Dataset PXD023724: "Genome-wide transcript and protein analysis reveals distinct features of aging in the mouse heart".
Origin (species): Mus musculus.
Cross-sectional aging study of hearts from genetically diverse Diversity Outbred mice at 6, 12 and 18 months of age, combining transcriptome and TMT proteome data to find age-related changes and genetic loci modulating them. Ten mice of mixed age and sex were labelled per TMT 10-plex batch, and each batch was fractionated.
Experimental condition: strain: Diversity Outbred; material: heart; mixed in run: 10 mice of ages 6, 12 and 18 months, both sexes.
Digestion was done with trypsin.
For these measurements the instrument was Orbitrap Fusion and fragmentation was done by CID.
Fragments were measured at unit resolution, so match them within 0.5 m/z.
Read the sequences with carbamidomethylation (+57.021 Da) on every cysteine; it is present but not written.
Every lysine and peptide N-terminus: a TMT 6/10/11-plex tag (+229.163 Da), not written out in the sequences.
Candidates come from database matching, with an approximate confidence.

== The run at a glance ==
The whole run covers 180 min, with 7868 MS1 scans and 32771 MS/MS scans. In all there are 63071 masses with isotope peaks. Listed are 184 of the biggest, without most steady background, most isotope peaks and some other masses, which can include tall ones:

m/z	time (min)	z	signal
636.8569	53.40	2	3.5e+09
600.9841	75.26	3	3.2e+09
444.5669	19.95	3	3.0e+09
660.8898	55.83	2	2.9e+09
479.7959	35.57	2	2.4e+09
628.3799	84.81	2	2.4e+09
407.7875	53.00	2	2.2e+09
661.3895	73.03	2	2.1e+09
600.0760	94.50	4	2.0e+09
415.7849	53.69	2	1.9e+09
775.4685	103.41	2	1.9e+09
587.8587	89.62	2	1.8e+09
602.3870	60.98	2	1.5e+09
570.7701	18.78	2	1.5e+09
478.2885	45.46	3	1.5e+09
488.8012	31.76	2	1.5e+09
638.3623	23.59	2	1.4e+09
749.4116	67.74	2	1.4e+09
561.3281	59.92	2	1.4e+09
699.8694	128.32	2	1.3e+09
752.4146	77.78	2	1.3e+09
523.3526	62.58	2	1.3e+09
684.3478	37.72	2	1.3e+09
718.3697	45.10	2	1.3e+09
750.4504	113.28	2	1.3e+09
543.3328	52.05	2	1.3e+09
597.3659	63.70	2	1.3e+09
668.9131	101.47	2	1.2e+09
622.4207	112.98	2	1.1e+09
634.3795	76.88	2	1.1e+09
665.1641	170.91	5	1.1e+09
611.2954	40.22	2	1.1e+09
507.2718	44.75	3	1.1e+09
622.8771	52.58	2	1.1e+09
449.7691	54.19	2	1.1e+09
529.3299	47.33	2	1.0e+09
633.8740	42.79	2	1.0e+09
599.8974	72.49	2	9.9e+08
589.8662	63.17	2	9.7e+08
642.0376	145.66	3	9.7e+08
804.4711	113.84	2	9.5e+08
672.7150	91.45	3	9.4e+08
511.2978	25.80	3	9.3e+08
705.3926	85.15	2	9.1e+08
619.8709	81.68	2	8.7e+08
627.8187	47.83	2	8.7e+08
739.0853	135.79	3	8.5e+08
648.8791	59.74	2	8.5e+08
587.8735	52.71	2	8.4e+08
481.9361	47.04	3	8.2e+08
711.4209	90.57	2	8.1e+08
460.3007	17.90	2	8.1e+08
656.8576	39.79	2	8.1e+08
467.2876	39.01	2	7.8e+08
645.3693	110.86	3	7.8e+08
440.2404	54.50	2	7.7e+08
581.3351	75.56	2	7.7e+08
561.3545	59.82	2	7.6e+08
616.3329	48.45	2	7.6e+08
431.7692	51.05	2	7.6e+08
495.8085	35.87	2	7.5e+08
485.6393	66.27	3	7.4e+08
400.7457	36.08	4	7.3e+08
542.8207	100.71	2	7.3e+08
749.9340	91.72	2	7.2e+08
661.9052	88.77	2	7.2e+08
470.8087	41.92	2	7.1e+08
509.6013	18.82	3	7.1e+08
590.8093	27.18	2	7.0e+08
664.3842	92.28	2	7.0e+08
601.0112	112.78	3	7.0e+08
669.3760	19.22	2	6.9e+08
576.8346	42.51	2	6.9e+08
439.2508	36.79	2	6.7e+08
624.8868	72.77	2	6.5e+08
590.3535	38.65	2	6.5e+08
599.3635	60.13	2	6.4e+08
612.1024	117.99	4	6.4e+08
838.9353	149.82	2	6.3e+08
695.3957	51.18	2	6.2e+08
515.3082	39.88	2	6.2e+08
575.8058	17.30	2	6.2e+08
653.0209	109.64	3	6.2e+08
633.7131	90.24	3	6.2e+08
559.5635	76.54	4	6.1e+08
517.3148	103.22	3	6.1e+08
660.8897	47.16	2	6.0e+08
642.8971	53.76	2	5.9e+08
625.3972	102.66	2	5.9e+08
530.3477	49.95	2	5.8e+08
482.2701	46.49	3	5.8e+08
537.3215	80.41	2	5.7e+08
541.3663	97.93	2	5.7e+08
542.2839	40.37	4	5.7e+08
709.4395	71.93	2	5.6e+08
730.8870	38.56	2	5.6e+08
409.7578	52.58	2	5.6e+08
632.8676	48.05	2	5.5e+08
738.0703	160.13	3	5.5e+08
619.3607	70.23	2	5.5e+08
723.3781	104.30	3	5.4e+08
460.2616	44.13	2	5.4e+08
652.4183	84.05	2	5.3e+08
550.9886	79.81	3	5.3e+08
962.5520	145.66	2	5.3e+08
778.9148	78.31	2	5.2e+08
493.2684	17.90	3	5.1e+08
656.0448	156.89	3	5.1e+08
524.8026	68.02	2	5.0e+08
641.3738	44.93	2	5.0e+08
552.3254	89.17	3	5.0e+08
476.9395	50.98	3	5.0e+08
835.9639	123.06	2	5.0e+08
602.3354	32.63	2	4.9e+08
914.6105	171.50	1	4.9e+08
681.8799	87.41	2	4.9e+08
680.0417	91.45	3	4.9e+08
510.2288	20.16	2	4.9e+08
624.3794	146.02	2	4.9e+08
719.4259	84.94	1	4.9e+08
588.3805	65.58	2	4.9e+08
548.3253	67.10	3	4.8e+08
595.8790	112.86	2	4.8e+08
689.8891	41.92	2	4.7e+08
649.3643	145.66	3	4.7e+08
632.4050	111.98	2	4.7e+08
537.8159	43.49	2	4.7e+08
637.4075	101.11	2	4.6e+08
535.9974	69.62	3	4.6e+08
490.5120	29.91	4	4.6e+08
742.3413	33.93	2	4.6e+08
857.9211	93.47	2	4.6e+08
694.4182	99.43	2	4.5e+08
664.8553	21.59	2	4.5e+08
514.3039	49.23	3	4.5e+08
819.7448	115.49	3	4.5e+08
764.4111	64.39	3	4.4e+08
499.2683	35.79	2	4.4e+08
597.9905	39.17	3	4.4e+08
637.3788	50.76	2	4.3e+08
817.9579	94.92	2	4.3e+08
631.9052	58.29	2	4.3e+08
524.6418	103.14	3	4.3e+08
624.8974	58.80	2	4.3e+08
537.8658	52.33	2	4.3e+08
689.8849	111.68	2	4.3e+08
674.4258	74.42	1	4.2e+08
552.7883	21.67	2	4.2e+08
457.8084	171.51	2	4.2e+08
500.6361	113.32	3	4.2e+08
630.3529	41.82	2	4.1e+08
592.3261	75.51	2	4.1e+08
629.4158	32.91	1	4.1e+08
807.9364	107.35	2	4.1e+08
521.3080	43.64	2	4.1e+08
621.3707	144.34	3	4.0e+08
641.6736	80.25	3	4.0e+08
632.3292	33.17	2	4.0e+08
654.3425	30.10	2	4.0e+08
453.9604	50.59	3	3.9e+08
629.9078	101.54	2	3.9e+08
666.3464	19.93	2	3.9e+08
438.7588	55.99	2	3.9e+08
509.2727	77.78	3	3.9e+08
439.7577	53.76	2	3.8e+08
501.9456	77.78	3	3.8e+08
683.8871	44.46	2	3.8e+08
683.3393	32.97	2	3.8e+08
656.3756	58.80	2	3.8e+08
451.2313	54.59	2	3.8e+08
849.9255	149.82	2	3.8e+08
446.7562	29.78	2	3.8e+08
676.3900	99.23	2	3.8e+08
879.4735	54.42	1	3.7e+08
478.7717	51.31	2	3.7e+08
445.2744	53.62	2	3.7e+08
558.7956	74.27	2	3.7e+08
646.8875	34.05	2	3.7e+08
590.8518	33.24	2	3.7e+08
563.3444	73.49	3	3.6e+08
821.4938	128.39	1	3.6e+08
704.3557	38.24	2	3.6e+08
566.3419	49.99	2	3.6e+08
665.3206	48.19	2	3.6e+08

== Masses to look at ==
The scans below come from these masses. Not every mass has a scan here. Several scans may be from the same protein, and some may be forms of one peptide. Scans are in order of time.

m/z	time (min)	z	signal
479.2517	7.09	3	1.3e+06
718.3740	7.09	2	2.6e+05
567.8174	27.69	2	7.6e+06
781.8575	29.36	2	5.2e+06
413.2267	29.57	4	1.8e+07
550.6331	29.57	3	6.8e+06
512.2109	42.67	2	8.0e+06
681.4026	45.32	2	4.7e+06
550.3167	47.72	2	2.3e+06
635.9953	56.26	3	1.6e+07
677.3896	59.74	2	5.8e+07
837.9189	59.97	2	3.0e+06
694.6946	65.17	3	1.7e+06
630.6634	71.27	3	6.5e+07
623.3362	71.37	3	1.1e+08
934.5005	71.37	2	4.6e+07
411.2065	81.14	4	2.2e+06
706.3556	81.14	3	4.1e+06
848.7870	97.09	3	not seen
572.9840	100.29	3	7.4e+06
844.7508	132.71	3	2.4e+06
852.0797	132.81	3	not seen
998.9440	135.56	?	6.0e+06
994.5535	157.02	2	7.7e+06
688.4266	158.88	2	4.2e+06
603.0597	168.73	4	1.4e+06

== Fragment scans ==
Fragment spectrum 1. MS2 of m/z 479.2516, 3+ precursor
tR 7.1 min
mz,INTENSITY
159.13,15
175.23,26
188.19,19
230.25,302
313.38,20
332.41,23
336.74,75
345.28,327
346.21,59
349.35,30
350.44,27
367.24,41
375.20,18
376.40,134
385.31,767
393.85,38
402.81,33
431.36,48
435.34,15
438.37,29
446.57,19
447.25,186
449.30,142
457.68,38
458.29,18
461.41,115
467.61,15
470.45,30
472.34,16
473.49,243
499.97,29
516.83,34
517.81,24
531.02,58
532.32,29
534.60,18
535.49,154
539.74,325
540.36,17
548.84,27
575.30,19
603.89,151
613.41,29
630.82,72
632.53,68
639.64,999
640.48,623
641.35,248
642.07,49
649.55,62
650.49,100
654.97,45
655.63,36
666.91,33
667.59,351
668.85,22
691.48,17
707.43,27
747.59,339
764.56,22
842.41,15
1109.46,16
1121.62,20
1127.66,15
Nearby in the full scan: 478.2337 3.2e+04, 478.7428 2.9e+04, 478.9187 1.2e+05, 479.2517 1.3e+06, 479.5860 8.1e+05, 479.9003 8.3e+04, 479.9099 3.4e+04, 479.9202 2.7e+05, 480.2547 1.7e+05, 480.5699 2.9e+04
Fragment assignments: y1 +K = 376.40, y2 +Y = 539.74, y3 +Q = 667.59, y4^2 +D[Cation:Na] = 402.81, y5^2 +G = 431.36, y6^2 +H = 499.97, y7^2 +A = 535.49, b1 +H = 367.24, b2 +A = 438.37, b4 +HG = 632.53, b5^2 +D[Cation:Na] = 385.31, b6^2 +Q = 449.30, b7^2 +Y = 531.02, y3-H2O = 649.55, y3-NH3 = 650.49, y4-H2O^2 = 393.85, precursor-H2O^3 = 473.49
Ranking:
1) HAHGDQYK and a sodium ion in place of a proton (+21.982 Da), position not fixed by the fragments: highly likely

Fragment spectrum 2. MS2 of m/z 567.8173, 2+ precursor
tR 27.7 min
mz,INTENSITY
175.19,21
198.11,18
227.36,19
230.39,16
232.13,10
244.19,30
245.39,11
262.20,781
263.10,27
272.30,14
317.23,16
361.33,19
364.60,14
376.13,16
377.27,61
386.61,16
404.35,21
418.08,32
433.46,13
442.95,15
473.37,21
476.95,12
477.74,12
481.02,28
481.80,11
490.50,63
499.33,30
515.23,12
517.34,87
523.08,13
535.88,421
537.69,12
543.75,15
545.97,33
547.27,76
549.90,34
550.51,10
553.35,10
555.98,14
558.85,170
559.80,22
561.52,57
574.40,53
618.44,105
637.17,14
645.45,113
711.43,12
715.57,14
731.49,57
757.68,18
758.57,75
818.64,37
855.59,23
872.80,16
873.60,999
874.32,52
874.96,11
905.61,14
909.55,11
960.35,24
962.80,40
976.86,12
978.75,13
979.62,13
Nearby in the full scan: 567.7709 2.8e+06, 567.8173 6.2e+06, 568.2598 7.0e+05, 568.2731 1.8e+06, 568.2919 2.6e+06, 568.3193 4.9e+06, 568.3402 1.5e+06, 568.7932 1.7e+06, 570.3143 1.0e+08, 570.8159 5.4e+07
Fragment assignments: no ion series assigned
Ranking: unassigned

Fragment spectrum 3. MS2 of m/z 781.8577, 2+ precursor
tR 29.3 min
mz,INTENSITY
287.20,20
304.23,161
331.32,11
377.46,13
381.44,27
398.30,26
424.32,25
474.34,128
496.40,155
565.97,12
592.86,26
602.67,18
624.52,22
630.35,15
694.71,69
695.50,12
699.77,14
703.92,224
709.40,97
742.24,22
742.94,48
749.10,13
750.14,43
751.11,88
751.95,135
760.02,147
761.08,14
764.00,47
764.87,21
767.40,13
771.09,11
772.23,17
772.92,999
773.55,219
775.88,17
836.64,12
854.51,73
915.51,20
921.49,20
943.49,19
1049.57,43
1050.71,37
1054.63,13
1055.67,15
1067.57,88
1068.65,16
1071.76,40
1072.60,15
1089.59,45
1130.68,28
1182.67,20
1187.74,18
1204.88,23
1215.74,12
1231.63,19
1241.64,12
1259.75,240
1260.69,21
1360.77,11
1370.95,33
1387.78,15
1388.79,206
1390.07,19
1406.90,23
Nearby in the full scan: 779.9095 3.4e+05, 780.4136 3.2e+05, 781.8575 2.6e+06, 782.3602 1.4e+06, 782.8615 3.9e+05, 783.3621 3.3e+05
Fragment assignments: y2 +ER = 304.23, y5 +YLE = 709.40, y8 +QTE = 1067.57, b1 +E[Cation:Na] = 381.44, b2 +D = 496.40, b3 +Q = 624.52, b5 +TE = 854.51, b7 +YL = 1130.68, b8 +E = 1259.75, b9 +E = 1388.79, y8-H2O = 1049.57, precursor-H2O^2 = 772.92, y8 M+1 = 1068.65, b8 M+1 = 1260.69
Ranking:
1) EDQTEYLEER plus a sodium ion in place of a proton (+21.982 Da), site not determined: highly likely

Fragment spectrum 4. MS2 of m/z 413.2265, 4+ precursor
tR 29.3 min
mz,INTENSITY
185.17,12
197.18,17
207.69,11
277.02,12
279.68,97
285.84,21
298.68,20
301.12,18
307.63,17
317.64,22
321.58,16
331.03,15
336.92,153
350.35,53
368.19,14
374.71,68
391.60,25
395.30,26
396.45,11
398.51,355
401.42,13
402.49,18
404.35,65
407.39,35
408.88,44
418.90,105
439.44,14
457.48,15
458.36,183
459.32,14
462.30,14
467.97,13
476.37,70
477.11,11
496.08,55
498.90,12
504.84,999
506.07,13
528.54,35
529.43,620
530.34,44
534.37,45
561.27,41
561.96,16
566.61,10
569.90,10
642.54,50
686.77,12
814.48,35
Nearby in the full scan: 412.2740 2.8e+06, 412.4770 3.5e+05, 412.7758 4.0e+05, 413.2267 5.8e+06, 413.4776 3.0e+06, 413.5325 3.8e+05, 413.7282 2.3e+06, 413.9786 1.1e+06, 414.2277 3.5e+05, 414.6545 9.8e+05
Fragment assignments: y5^2 = 285.84, y7^2 +HE = 418.90, y7^3 = 279.68, y9^2 +GD = 504.84, y9^3 = 336.92, y10^2 +I = 561.27, y11^3 +A = 398.51, b2 +LD = 458.36, b3 +A = 529.43, b4 +I = 642.54, b6 +GD = 814.48, precursor-H2O^4 = 408.88, b2 M+1 = 459.32, b3 M+1 = 530.34
Ranking:
1) LDAIGDHERPAAR: almost certain

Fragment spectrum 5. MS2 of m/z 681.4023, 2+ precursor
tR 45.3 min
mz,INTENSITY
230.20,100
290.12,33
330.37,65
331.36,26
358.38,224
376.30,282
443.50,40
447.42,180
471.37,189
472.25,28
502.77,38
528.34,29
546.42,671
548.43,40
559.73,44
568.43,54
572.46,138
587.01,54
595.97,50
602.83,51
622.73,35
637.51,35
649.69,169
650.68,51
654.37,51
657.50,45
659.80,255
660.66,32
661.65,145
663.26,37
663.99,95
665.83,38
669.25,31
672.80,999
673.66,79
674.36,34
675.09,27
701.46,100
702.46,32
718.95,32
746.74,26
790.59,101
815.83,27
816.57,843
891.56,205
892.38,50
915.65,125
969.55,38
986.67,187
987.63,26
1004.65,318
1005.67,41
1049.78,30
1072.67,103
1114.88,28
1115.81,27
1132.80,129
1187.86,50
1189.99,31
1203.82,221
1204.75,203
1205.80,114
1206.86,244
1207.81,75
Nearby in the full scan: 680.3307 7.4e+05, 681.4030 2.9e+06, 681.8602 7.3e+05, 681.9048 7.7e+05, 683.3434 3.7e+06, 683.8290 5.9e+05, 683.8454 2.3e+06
Fragment assignments: y1 +K = 376.30, y2 +A = 447.42, y3 +V = 546.42, y4 +D = 661.65, y5 +E = 790.59, y6 +T = 891.56, y7 +L = 1004.65, b2 +QL = 471.37, b3 +T = 572.46, b4 +E = 701.46, b5 +D = 816.57, b6 +V = 915.65, b7 +A = 986.67, b7-NH3 = 969.55, a1 = 330.37, a2 = 443.50, b1 or y1-H2O = 358.38, precursor-H2O^2 = 672.80, b2 M+1 = 472.25, b4 M+1 = 702.46, y6 M+1 = 892.38, y7 M+1 = 1005.67
Ranking:
1) QLTEDVAK: almost certain

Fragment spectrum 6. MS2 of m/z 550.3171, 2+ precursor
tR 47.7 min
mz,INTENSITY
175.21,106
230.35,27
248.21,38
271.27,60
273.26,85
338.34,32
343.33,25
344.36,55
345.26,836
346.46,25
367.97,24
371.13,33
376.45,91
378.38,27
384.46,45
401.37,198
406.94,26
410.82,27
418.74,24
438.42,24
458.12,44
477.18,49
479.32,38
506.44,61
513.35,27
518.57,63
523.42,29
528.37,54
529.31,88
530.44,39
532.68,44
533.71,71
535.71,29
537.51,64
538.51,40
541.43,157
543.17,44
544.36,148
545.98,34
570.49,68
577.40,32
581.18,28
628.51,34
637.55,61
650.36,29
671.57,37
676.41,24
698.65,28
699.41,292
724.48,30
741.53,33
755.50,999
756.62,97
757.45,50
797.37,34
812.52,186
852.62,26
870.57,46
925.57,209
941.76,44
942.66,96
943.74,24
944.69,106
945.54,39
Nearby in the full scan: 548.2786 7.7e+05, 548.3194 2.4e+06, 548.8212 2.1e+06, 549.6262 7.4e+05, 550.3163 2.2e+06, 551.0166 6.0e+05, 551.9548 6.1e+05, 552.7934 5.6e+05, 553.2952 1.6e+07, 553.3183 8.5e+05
Fragment assignments: y1 +R = 175.21, y3 +IL = 401.37, y6 +PQE = 755.50, b1 +D = 345.26, b3 +PQ = 570.49, b4 +E = 699.41, b5 +I = 812.52, b6 +L = 925.57, y2-NH3 = 271.27, y4-NH3 = 513.35, precursor-H2O^2 = 541.43, y6 M+1 = 756.62
Ranking:
1) DPQEILR: about even

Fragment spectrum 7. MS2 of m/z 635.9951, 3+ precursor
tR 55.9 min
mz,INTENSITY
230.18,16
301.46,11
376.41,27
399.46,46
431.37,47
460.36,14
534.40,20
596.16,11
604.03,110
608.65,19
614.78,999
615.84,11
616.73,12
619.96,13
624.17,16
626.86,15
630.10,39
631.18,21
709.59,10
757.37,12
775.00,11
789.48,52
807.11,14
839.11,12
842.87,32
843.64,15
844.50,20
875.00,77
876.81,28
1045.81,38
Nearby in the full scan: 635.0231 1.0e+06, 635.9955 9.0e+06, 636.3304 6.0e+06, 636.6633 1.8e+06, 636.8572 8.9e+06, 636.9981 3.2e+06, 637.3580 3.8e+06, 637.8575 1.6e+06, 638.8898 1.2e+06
Fragment assignments: y12^2 = 789.48, b7^2 = 534.40, precursor-H2O^3 = 630.10
Ranking:
1) VCVQTVESGAM[Oxidation]TK with a sodium ion in place of a proton (+21.982 Da) (unlocalised): about even

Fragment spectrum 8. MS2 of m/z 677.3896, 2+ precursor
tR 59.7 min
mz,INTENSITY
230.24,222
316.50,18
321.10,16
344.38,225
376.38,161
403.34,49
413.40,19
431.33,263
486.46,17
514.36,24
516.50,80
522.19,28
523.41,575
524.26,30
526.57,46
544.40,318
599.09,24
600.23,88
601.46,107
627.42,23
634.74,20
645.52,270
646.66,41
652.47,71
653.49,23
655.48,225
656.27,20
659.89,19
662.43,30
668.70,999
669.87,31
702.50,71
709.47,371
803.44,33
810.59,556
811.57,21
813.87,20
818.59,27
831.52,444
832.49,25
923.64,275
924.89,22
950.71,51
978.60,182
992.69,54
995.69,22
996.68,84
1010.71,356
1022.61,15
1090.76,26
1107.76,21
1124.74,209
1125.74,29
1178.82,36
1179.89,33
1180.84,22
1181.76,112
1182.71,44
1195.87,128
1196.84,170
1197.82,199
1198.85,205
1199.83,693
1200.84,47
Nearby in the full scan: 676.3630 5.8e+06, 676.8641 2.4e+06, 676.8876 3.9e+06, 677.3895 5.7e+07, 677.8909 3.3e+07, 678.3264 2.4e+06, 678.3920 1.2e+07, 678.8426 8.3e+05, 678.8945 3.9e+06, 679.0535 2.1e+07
Fragment assignments: y1 +K = 376.38, y2 +F = 523.41, y3 +E = 652.47, y4 +G = 709.47, y5 +T = 810.59, y6 +L = 923.64, y7 +S = 1010.71, b1 +N = 344.38, b2 +S = 431.33, b3 +L = 544.40, b4 +T = 645.52, b5 +G = 702.50, b6 +E = 831.52, b7 +F = 978.60, y7-H2O = 992.69, b2-H2O = 413.40, b4-H2O = 627.42, a2 = 403.34, a3 = 516.50, precursor-H2O^2 = 668.70, y2 M+1 = 524.26, b4 M+1 = 646.66, y3 M+1 = 653.49, y5 M+1 = 811.57, b6 M+1 = 832.49
Ranking:
1) NSLTGEFK: almost certain

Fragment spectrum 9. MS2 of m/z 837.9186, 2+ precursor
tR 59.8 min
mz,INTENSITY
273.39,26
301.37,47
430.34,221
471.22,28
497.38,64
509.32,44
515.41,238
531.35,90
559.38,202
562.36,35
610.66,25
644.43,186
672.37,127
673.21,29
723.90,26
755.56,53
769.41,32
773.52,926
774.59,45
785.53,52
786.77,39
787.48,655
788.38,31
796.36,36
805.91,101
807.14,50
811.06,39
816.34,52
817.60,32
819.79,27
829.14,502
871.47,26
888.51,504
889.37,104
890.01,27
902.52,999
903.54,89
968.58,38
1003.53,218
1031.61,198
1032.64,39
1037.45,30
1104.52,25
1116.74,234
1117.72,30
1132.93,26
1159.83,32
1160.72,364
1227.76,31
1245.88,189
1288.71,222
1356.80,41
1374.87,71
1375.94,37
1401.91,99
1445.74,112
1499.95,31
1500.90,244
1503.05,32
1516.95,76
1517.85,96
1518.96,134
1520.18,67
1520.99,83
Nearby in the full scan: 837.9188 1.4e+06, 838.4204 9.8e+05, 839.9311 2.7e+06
Fragment assignments: y4 = 515.41, y5 +E = 644.43, y6 +E = 773.52, y7 +D = 888.51, y8 +D = 1003.53, y9 +L = 1116.74, y10 +E = 1245.88, y11 +E = 1374.87, b1 +A = 301.37, b2 +E = 430.34, b3 +E = 559.38, b4 +L = 672.37, b5 +D = 787.48, b6 +D = 902.52, b7 +E = 1031.61, b8 +E = 1160.72, b9 +Q = 1288.71, b10 +L = 1401.91, b11 +V = 1500.90, y4-H2O = 497.38, y6-H2O = 755.56, y7-NH3 = 871.47, y10-H2O = 1227.76, y11-H2O = 1356.80, b5-H2O = 769.41, a1 = 273.39, a3 = 531.35, precursor-H2O^2 = 829.14, b4 M+1 = 673.21, y6 M+1 = 774.59, b5 M+1 = 788.38, y7 M+1 = 889.37, b6 M+1 = 903.54, b7 M+1 = 1032.64, y9 M+1 = 1117.72, y11 M+1 = 1375.94
Ranking:
1) AEELDDEEQLVR: almost certain

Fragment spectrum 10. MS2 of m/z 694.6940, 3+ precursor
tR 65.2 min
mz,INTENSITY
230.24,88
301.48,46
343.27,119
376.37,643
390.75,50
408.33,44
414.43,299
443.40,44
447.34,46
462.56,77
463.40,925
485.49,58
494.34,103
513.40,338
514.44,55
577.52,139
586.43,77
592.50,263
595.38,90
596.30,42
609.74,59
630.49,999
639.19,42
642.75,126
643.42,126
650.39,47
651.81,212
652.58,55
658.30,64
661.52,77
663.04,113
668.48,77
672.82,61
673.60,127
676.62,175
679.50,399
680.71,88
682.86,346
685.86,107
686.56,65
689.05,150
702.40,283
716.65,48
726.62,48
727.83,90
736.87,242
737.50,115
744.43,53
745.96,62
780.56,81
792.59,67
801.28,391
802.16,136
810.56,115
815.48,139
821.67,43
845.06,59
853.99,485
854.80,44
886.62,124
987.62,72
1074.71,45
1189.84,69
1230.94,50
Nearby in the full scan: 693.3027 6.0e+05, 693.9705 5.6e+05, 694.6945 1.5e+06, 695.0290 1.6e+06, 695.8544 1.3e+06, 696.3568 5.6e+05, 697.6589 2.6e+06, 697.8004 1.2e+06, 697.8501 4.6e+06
Fragment assignments: y1 +K = 376.37, y2 +S = 463.40, y3 +E = 592.50, y4 +S = 679.50, y5 +T = 780.56, y5^2 = 390.75, b2 +GC = 447.34, b4 +PV = 643.42, b5 +T = 744.43, b6 +A = 815.48, b7 +A = 886.62, b8 +T = 987.62, b8^2 = 494.34, b9 +S = 1074.71, b10^2 +D = 595.38, b11^2 +L = 651.81, b12^2 +T = 702.40, b13^2 +S = 745.96, b14^2 +E = 810.56, b15^2 +S = 853.99, b8-H2O^2 = 485.49, b10-H2O^2 = 586.43, b13-H2O^2 = 736.87, b15-H2O^2 = 845.06, precursor-H2O^3 = 689.05
Ranking:
1) GCPVTAATSDLTSESK: almost certain

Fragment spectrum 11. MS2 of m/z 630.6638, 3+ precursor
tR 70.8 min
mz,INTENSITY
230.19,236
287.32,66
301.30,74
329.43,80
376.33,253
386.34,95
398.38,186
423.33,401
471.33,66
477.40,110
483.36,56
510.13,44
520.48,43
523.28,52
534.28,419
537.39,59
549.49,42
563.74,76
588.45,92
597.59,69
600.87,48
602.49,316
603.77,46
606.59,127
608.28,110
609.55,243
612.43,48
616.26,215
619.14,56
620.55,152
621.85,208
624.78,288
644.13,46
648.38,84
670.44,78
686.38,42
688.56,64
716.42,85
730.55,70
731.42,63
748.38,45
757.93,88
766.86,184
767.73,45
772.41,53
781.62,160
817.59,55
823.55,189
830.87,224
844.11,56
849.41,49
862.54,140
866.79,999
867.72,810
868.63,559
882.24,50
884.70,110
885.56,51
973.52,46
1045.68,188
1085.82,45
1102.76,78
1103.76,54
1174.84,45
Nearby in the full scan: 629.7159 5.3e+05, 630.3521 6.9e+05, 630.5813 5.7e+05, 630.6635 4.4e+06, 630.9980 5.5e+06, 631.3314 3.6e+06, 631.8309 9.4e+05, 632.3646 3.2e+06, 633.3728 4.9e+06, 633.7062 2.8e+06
Fragment assignments: no ion series assigned
Ranking: no reliable match

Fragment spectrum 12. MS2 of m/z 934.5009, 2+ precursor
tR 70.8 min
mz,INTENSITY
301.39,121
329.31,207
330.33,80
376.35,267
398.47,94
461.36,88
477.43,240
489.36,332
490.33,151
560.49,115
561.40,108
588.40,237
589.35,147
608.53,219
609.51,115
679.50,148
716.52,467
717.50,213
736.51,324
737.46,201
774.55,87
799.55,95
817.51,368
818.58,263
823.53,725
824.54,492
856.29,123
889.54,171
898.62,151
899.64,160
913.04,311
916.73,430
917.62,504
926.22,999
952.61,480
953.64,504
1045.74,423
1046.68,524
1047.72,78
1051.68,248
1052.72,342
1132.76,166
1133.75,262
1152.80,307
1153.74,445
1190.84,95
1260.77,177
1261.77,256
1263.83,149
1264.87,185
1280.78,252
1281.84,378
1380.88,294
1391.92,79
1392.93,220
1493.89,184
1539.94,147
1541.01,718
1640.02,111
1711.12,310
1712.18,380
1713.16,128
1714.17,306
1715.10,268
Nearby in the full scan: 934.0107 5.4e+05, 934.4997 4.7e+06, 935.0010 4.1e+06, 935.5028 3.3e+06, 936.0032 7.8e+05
Fragment assignments: y1 +K = 376.35, y2 +T = 477.43, y3 +M = 608.53, y4 +A = 679.50, y5 +G = 736.51, y6 +S = 823.53, y7 +E = 952.61, y8 +V = 1051.68, y9 +T = 1152.80, y10 +Q = 1280.78, y12 +CV = 1539.94, b1 +V = 329.31, b2 +C = 489.36, b3 +V = 588.40, b4 +Q = 716.52, b5 +T = 817.51, b6 +V = 916.73, b7 +E = 1045.74, b8 +S = 1132.76, b10 +GA = 1260.77, b11 +M = 1391.92, y10-NH3 = 1263.83, b5-H2O = 799.55, b6-H2O = 898.62, b6-NH3 = 899.64, a1 = 301.39, a2 = 461.36, a3 = 560.49, y3 M+1 = 609.51, b4 M+1 = 717.50, y5 M+1 = 737.46, y6 M+1 = 824.54
Ranking:
1) VCVQTVESGAMTK: almost certain

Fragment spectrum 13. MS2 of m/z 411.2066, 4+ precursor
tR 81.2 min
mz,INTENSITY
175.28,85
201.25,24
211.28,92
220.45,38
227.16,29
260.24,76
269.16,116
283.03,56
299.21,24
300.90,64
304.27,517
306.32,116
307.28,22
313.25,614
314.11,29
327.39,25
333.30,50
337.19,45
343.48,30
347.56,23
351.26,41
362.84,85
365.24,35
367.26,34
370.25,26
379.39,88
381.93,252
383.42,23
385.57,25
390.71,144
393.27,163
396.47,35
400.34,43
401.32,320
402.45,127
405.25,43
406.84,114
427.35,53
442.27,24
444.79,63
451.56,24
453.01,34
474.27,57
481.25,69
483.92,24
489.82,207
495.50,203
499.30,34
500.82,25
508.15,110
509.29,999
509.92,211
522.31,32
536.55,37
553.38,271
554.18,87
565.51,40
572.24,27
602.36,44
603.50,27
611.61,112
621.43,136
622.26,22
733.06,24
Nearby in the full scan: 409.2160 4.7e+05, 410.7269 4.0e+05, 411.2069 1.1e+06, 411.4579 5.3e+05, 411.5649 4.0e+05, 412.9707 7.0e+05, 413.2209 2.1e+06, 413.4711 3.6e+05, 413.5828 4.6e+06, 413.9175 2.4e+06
Fragment assignments: y1 +R = 175.28, y2 +E = 304.27, y3 +P = 401.32, y5^2 +AD[Cation:Ca] = 313.25, y8^2 +LFE = 508.15, b1 +L = 343.48, b6^2 = 509.29, b8^2 +AD[Cation:Ca] = 621.43, precursor-H2O^4 = 406.84
Ranking:
1) LRELFEADPER, carrying a calcium ion in place of two protons (+37.947 Da) at an undetermined site: highly likely

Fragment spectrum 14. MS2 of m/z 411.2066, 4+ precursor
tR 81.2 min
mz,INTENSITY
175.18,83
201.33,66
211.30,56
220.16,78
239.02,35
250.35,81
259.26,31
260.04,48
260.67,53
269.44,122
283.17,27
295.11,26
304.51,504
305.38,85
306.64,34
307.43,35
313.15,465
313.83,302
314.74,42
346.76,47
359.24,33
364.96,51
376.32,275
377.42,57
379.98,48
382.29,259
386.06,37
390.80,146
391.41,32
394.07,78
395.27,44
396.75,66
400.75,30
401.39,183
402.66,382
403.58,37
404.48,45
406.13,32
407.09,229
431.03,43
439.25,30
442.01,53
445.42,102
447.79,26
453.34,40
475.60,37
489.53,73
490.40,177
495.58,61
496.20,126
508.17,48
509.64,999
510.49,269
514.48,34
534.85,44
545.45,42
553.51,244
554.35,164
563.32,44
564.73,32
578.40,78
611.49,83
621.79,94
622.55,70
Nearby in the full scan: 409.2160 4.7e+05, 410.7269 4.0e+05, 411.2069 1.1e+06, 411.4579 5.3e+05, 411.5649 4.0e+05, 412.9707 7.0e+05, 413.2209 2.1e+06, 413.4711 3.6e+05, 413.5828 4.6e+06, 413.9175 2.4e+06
Same precursor as scan 13 and at about the same time. The peaks in common include that scan's b6^2, b8^2, y1, y2, y3 and y5^2.
Fragment assignments: y1 +R = 175.18, y2 +E = 304.51, y3 +P = 401.39, y5^2 +AD[Cation:Ca] = 313.15, b2^2 +LR = 250.35, b6^2 = 509.64, b8^2 +AD[Cation:Ca] = 621.79, b3-NH3 = 611.49, precursor-H2O^4 = 407.09
Ranking:
1) LRELFEADPER plus a calcium ion in place of two protons (+37.947 Da), site not determined: highly likely

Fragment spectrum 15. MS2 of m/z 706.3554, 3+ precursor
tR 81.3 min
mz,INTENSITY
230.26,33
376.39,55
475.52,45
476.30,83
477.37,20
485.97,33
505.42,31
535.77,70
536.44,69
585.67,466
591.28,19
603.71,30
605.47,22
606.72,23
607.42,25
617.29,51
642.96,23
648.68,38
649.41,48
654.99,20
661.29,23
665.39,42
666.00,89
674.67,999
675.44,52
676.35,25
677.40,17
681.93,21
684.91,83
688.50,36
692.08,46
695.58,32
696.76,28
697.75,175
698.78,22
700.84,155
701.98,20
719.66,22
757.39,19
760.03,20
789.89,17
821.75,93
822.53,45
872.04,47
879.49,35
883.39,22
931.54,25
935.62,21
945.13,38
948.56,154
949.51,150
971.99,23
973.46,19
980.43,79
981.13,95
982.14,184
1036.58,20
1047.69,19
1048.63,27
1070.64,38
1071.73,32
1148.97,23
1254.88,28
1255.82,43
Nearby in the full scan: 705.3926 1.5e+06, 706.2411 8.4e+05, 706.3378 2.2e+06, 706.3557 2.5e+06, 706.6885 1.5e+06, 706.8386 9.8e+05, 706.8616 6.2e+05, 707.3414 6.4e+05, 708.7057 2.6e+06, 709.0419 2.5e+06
Fragment assignments: y1 +K = 376.39, y2 +V = 475.52, y7 = 1070.64, y8^2 +V = 585.67, y9^2 +D = 642.96, y13^2 = 821.75, b2 +MD = 476.30, b7 = 948.56, b8 +V = 1047.69, precursor-H2O^3 = 700.84, b2 M+1 = 477.37, y7 M+1 = 1071.73
Ranking:
1) MDATANDVPSPYEVK and a sodium ion in place of a proton (+21.982 Da), position not fixed by the fragments: highly likely

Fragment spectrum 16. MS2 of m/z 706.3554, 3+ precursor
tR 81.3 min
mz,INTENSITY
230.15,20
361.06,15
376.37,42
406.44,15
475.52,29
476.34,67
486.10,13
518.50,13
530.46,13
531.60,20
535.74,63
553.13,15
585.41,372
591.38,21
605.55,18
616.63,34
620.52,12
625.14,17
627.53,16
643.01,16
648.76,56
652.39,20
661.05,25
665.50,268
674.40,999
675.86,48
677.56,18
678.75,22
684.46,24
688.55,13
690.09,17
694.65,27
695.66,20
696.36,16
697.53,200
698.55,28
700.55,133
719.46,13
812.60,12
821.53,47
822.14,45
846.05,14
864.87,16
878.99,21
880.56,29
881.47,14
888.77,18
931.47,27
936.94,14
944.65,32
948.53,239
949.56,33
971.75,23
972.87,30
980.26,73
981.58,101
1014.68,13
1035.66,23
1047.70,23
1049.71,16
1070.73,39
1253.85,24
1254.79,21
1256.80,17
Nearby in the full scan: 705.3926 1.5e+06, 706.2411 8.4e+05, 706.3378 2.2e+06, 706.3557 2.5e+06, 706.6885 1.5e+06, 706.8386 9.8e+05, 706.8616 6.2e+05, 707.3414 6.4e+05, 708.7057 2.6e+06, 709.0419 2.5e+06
Fragment assignments: no ion series assigned
Ranking: unidentified

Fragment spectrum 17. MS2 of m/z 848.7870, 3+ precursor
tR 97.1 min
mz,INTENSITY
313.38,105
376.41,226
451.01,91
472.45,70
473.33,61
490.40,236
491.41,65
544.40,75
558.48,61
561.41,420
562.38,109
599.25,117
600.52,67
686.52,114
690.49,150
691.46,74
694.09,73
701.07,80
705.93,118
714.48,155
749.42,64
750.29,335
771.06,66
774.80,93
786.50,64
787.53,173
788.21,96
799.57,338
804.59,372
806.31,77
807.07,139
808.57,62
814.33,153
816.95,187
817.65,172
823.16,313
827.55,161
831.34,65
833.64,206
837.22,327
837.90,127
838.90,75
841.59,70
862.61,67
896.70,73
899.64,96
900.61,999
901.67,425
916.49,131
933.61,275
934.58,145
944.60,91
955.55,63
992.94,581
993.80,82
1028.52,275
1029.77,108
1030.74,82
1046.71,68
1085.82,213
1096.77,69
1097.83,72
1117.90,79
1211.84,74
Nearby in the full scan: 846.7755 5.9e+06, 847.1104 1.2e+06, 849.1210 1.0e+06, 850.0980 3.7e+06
Fragment assignments: y1 +K = 376.41, y2 +N = 490.40, y3 +A = 561.41, y4 +E = 690.49, y5 +N = 804.59, y6 +E = 933.61, y7 +L = 1046.71, y12^2 = 774.80, y13^2 +P = 823.16, b4 = 558.48, b5 +Q = 686.52, b6 +L = 799.57, b7 +T = 900.61, b7^2 = 451.01, b9 +PV = 1096.77, b10 +D = 1211.84, b12^2 +SE = 714.48, b13^2 +A = 750.29, b17^2 = 992.94, y2-H2O = 472.45, y3-NH3 = 544.40, y5-H2O = 786.50, y5-NH3 = 787.53, y6-NH3 = 916.49, b18^2 or y7-H2O = 1028.52, y2 M+1 = 491.41, y3 M+1 = 562.38, y4 M+1 = 691.46, b7 M+1 = 901.67, y6 M+1 = 934.58
Ranking:
1) ASVAQLTPVDSEALENEANK: almost certain

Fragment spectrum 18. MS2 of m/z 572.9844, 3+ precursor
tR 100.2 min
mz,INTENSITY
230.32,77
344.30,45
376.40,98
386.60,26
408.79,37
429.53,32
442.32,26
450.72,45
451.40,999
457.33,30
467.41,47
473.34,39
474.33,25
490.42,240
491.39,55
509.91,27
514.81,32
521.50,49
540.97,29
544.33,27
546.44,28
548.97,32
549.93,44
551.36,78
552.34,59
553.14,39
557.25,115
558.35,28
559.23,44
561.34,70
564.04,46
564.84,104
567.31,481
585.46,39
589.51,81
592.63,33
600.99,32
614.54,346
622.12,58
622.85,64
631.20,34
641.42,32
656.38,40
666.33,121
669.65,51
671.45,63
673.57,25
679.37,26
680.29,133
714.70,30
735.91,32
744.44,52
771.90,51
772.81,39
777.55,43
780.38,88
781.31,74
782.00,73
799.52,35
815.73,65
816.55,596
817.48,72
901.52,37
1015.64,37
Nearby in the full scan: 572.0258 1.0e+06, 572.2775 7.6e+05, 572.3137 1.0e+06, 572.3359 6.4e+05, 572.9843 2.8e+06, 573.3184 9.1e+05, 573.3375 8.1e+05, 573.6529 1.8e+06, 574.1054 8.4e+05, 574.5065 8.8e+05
Fragment assignments: y1 +K = 376.40, y2 +N = 490.42, y3 +E[Cation:Na] = 641.42, y5 +LF = 901.52, y5^2 = 451.40, y9^2 = 666.33, b2 +RA = 457.33, b5 +PFD = 816.55, b8^2 +LFE[Cation:Na] = 614.54, b9^2 +N = 671.45, precursor-H2O^3 = 567.31, y2 M+1 = 491.39, b5 M+1 = 817.48
Ranking:
1) RAPFDLFENK with a sodium ion in place of a proton (+21.982 Da); the site is not settled: highly likely

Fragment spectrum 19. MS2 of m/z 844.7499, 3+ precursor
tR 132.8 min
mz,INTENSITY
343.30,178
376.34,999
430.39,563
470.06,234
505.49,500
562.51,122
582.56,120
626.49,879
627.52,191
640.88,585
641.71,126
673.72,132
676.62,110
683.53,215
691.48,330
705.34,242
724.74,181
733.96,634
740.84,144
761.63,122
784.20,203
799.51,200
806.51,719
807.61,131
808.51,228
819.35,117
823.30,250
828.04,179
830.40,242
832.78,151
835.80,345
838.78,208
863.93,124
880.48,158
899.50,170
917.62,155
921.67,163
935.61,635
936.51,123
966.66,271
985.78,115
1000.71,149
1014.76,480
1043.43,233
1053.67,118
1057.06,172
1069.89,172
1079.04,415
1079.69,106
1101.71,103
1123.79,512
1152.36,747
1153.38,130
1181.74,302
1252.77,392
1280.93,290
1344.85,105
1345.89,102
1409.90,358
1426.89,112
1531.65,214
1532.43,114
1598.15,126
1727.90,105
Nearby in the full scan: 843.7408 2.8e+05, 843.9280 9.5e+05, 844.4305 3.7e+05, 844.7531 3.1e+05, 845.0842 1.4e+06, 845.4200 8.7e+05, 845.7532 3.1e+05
Fragment assignments: y1 +K = 376.34, y2 +E = 505.49, y3 +W = 691.48, y4 +D = 806.51, y5 +E = 935.61, y7 +GM = 1123.79, y7^2 = 562.51, y8 +E = 1252.77, y9^2 +V = 676.62, y10^2 +Q = 740.84, y11^2 +S = 784.20, b2 +AE = 430.39, b4 +PV = 626.49, b5 +G = 683.53, b7 +PW = 966.66, b8 +S = 1053.67, b9 +Q = 1181.74, b10 +V = 1280.93, b10^2 = 640.88, b11 +E = 1409.90, b12^2 +G = 733.96, b13^2 +M = 799.51, b14^2 +E = 863.93, b15^2 +D = 921.67, b16^2 +W = 1014.76, b17^2 +E = 1079.04, y5-H2O = 917.62, b9-H2O^2 = 582.56, b4 M+1 = 627.52, y4 M+1 = 807.61, y5 M+1 = 936.51
Ranking:
1) AEPVGPWSQVEGMEDWEK: almost certain

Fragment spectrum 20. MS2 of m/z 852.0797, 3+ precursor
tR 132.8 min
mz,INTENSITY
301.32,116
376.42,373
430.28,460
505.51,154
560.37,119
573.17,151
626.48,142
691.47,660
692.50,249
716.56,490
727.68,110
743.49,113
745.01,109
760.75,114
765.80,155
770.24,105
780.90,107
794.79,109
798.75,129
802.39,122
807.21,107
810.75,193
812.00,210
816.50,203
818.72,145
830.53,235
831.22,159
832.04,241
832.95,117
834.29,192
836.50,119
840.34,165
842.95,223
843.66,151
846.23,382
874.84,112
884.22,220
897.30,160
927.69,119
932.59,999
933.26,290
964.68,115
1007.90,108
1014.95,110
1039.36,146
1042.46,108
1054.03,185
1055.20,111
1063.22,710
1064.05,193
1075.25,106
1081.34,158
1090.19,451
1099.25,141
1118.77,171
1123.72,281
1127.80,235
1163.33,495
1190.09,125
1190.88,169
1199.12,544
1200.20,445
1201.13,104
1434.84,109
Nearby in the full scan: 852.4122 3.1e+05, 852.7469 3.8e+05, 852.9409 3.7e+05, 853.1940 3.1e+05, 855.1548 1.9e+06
Compared with scan 19, this peptide measures about 21.99 Da heavier. Recurring here: that scan's b2, b4, y1, y2, y3 and y7. Moved by the same mass, divided by the ion's charge: scan 19's b12^2 to 745.01, b13^2 to 810.75, b15^2 to 932.59, b17^2 to 1090.19.
Fragment assignments: y1 +K = 376.42, y2 +E = 505.51, y3 +W = 691.47, y7 = 1123.72, y15^2 = 1014.95, y16^2 +P = 1063.22, y17^2 +E = 1127.80, b1 +A = 301.32, b2 +E = 430.28, b4 +PV = 626.48, b11^2 = 716.56, b12^2 +G = 745.01, b13^2 +M = 810.75, b15^2 +ED = 932.59, b17^2 +WE = 1090.19, b17-H2O^2 = 1081.34, precursor-H2O^3 = 846.23, y3 M+1 = 692.50
Ranking:
1) AEPVGPWSQVEGMEDWEK, carrying a sodium ion in place of a proton (+21.982 Da) at an undetermined site: highly likely

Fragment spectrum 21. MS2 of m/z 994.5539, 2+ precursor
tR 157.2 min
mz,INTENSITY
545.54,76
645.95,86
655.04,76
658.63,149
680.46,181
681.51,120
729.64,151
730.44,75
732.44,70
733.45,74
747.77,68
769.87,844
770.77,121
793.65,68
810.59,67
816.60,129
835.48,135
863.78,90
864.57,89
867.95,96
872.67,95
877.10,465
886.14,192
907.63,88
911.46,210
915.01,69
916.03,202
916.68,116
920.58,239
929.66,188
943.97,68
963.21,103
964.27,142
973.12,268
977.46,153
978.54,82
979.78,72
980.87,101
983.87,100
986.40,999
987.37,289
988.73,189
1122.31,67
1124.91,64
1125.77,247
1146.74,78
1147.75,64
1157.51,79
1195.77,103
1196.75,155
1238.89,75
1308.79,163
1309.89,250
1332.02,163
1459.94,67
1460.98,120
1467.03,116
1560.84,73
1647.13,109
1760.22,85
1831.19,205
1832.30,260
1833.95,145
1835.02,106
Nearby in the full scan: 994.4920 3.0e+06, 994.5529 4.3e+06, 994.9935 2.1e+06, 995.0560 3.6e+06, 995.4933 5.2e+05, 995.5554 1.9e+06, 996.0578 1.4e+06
Fragment assignments: y5 = 810.59, y10 = 1308.79, y10^2 = 655.04, y11 +E[Cation:Na] = 1459.94, b4 = 680.46, b5-H2O = 733.45, precursor-NH3^2 = 986.40
Ranking:
1) LSVEALNSLTGEFK, carrying a sodium ion in place of a proton (+21.982 Da) at an undetermined site: less likely

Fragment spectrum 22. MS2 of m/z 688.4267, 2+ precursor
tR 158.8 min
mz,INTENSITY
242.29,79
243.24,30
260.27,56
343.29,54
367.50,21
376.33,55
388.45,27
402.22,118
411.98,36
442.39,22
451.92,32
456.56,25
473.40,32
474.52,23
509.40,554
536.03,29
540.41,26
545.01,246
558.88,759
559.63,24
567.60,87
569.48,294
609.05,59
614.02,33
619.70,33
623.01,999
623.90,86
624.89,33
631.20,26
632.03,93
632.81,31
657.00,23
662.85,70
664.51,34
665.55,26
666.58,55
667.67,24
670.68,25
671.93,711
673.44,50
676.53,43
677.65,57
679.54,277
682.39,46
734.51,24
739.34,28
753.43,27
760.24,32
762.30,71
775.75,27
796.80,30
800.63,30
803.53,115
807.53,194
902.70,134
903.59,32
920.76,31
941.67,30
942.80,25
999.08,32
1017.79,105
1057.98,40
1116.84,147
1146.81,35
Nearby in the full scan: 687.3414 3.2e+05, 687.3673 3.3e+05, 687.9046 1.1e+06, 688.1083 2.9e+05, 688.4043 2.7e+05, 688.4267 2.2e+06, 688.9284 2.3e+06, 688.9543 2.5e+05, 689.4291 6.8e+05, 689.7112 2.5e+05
Fragment assignments: y2 +QL = 260.27, y7 = 807.53, y8 +L = 920.76, b1 +L = 343.29, b2 +I = 456.56, b3 +L = 569.48, b4 +P = 666.58, b5 +H = 803.53, b6 +V = 902.70, b7 +D = 1017.79, b7^2 = 509.40, b8 +V = 1116.84, b8^2 = 558.88, b9^2 +Q = 623.01, y2-H2O = 242.29, precursor-H2O^2 = 679.54, b4 M+1 = 667.67
Ranking:
1) LILPHVDVQL: almost certain

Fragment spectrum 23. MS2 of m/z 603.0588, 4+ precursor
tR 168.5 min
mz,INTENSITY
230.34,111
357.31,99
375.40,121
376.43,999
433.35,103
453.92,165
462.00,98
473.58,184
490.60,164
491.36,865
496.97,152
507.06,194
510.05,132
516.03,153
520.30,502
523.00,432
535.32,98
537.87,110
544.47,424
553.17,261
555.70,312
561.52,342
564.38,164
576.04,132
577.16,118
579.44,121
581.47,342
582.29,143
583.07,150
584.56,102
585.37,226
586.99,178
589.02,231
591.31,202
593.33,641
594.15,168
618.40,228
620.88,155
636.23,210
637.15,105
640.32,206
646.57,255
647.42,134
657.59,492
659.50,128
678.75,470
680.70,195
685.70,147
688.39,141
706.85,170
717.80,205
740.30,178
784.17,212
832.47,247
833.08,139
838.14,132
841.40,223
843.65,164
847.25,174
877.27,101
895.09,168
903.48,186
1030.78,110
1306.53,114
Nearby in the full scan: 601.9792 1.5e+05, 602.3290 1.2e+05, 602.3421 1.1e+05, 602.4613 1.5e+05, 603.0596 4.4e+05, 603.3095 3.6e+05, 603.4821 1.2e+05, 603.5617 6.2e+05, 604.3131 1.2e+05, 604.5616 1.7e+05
Fragment assignments: no ion series assigned
Ranking: unknown

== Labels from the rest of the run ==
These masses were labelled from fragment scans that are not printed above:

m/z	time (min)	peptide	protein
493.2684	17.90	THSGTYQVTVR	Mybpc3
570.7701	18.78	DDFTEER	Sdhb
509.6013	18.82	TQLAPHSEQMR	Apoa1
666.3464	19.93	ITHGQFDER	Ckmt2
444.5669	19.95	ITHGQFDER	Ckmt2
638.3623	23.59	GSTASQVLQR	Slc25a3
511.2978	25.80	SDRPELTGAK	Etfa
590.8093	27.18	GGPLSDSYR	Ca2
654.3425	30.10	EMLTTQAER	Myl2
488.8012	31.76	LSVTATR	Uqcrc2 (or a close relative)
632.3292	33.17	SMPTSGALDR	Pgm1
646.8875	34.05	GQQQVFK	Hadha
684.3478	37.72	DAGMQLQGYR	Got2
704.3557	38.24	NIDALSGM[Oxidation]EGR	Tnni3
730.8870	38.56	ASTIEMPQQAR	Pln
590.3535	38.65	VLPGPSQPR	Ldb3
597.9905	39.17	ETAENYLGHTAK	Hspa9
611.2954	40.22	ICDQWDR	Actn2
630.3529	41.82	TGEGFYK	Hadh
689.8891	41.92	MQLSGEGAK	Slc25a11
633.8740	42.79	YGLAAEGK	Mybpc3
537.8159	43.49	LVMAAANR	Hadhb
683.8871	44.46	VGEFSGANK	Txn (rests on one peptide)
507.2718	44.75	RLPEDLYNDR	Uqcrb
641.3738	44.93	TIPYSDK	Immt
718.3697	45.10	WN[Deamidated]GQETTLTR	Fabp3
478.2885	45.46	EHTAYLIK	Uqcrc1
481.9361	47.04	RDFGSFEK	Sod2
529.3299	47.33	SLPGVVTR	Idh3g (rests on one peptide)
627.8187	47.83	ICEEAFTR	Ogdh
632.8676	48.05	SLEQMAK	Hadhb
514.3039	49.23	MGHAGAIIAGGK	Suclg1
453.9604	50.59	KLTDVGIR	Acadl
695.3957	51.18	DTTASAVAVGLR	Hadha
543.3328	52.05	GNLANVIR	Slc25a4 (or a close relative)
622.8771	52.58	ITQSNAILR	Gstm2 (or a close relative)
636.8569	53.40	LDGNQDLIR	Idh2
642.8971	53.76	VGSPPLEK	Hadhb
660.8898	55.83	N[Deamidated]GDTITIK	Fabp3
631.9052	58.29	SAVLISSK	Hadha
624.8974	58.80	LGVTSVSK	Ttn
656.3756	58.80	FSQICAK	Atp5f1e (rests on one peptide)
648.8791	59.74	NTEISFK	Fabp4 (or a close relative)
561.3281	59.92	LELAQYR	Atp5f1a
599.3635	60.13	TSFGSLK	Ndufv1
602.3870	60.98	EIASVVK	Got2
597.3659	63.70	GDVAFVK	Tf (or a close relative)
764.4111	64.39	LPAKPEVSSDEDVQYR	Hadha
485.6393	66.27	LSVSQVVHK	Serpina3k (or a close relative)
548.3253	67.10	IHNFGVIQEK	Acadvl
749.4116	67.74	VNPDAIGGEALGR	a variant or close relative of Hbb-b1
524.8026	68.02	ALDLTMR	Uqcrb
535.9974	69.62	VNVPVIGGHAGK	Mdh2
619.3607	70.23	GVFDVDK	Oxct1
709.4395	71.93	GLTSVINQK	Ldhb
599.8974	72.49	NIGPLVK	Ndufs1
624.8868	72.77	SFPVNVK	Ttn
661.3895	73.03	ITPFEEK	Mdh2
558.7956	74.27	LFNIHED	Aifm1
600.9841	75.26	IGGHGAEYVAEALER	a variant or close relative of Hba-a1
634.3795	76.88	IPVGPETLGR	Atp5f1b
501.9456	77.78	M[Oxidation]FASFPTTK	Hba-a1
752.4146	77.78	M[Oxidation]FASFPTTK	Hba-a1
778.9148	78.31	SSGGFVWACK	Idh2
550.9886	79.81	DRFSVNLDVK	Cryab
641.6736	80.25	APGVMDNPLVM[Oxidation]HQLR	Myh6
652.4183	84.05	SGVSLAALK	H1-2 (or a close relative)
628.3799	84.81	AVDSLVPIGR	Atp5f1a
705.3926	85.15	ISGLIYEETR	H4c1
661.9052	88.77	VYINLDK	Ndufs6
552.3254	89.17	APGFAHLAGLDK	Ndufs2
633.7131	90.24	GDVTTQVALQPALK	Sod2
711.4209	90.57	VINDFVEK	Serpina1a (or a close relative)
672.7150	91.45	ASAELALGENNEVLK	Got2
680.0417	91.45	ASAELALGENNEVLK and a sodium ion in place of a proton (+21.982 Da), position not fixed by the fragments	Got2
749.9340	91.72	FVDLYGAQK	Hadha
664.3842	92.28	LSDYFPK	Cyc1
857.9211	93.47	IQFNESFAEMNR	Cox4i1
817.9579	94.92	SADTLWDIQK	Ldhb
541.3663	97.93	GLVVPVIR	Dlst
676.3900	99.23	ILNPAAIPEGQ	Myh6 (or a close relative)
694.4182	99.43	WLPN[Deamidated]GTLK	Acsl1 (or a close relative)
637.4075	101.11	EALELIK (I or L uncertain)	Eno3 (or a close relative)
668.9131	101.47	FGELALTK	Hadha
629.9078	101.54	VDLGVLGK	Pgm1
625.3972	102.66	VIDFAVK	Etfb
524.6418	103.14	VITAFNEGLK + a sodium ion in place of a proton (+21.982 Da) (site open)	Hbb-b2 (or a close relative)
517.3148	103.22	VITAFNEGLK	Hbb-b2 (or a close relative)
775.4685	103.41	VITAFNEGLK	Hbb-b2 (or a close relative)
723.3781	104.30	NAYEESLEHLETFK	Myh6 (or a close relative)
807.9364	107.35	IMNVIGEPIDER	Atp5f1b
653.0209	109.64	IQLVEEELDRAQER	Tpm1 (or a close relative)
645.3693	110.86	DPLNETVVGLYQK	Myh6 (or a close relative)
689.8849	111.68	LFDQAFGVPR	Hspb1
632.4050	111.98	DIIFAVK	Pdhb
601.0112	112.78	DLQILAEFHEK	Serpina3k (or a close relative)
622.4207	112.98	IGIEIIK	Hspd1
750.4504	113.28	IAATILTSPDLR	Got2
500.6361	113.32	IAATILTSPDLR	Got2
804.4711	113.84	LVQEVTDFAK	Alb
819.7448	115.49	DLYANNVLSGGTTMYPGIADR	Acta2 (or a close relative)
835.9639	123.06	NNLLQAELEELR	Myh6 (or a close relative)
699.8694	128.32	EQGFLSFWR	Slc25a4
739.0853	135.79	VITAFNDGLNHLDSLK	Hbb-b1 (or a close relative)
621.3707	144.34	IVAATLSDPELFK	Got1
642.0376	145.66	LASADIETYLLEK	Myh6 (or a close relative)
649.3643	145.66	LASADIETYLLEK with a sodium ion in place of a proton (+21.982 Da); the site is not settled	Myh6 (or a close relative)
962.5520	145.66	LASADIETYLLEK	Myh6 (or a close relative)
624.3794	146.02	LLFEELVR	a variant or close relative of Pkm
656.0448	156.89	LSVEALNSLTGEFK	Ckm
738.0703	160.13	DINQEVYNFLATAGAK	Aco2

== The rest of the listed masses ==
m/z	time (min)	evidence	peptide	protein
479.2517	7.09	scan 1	HAHGDQYK with a sodium ion in place of a proton (+21.982 Da); the site is not settled	Idh2
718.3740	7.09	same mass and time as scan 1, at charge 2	HAHGDQYK + a sodium ion in place of a proton (+21.982 Da) (site open)	Idh2
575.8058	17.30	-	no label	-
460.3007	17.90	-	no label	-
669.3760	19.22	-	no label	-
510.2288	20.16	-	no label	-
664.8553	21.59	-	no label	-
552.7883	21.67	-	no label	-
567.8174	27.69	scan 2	no label	-
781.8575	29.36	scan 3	EDQTEYLEER plus a sodium ion in place of a proton (+21.982 Da), site not determined	Hsp90ab1 (or a close relative)
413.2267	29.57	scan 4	LDAIGDHERPAAR	Xirp1
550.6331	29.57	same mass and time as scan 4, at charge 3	LDAIGDHERPAAR	Xirp1
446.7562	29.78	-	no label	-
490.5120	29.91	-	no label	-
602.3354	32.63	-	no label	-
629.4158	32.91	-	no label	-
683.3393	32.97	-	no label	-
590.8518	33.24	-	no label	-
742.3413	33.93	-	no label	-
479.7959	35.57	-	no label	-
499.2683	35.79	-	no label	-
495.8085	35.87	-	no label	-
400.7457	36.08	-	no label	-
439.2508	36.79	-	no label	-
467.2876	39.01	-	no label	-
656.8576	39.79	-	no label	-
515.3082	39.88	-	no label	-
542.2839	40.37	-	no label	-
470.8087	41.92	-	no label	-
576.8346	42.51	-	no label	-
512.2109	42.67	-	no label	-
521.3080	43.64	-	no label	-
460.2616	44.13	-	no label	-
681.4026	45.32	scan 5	QLTEDVAK	Otud6b
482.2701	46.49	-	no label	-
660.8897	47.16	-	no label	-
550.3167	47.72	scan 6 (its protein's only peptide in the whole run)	DPQEILR (uncertain)	Bche, if the peptide is right (rests on one peptide)
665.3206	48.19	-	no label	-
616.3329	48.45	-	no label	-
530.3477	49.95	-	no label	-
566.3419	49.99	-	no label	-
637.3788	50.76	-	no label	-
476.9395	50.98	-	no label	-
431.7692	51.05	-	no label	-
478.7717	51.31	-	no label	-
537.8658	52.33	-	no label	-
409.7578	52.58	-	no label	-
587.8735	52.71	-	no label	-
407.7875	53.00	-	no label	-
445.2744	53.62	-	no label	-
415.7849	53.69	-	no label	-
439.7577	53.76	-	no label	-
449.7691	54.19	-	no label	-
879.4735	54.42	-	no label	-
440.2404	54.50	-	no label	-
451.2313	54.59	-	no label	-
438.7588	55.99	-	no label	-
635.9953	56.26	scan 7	VCVQTVESGAM[Oxidation]TK with a sodium ion in place of a proton (+21.982 Da); the site is not settled (only a guess)	Idh2, if the peptide is right
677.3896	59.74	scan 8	NSLTGEFK	Ckm
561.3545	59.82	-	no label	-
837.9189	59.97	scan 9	AEELDDEEQLVR	Otud6b
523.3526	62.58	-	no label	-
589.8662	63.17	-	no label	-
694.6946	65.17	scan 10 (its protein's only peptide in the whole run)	GCPVTAATSDLTSESK	Hccs (rests on one peptide)
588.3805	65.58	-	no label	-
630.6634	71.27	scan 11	no label	-
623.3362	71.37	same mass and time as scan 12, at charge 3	VCVQTVESGAMTK	Idh2
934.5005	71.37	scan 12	VCVQTVESGAMTK	Idh2
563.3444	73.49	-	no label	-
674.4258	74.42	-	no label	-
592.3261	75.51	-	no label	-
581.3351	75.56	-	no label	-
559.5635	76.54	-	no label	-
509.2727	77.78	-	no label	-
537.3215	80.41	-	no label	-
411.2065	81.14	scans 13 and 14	LRELFEADPER with a calcium ion in place of two protons (+37.947 Da) (unlocalised)	Gpi
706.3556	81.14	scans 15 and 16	MDATANDVPSPYEVK + a sodium ion in place of a proton (+21.982 Da) (site open)	Pdia3
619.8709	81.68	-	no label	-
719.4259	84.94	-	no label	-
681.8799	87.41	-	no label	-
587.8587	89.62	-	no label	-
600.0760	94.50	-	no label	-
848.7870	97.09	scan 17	ASVAQLTPVDSEALENEANK	Lamc1
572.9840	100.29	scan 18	RAPFDLFENK with a sodium ion in place of a proton (+21.982 Da); the site is not settled	Hsp90ab1
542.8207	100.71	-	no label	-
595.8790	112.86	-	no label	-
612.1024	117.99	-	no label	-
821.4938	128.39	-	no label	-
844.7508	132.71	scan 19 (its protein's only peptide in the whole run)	AEPVGPWSQVEGMEDWEK	Azgp1 (rests on one peptide)
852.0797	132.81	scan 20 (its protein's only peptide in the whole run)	AEPVGPWSQVEGMEDWEK with a sodium ion in place of a proton (+21.982 Da); the site is not settled	Azgp1 (rests on one peptide)
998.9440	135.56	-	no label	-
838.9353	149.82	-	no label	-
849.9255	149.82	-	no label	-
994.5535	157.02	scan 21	LSVEALNSLTGEFK with a sodium ion in place of a proton (+21.982 Da); the site is not settled (only a guess)	Ckm, if the peptide is right
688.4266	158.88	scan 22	LILPHVDVQL	Idh2
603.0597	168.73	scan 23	no label	-
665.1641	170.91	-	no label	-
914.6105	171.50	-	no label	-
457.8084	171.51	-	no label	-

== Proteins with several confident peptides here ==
- Scans 1, 12 and 22: 3 peptides of Isocitrate dehydrogenase [NADP], mitochondrial (Idh2, P54071). These scans cover residues 70-79, 173-180 and 401-413 of its 452 residues. Scan 7 may belong here too.
- Scans 3 and 18: 2 peptides of Heat shock protein HSP 90-beta (Hsp90ab1, P11499). These scans cover residues 187-196 and 338-347 of its 724 residues. 1 of the peptides could also come from a close relative.
- Scans 5 and 9: 2 peptides of Deubiquitinase OTUD6B (Otud6b, Q8K2H2). These scans cover residues 6-17 and 47-54 of its 294 residues.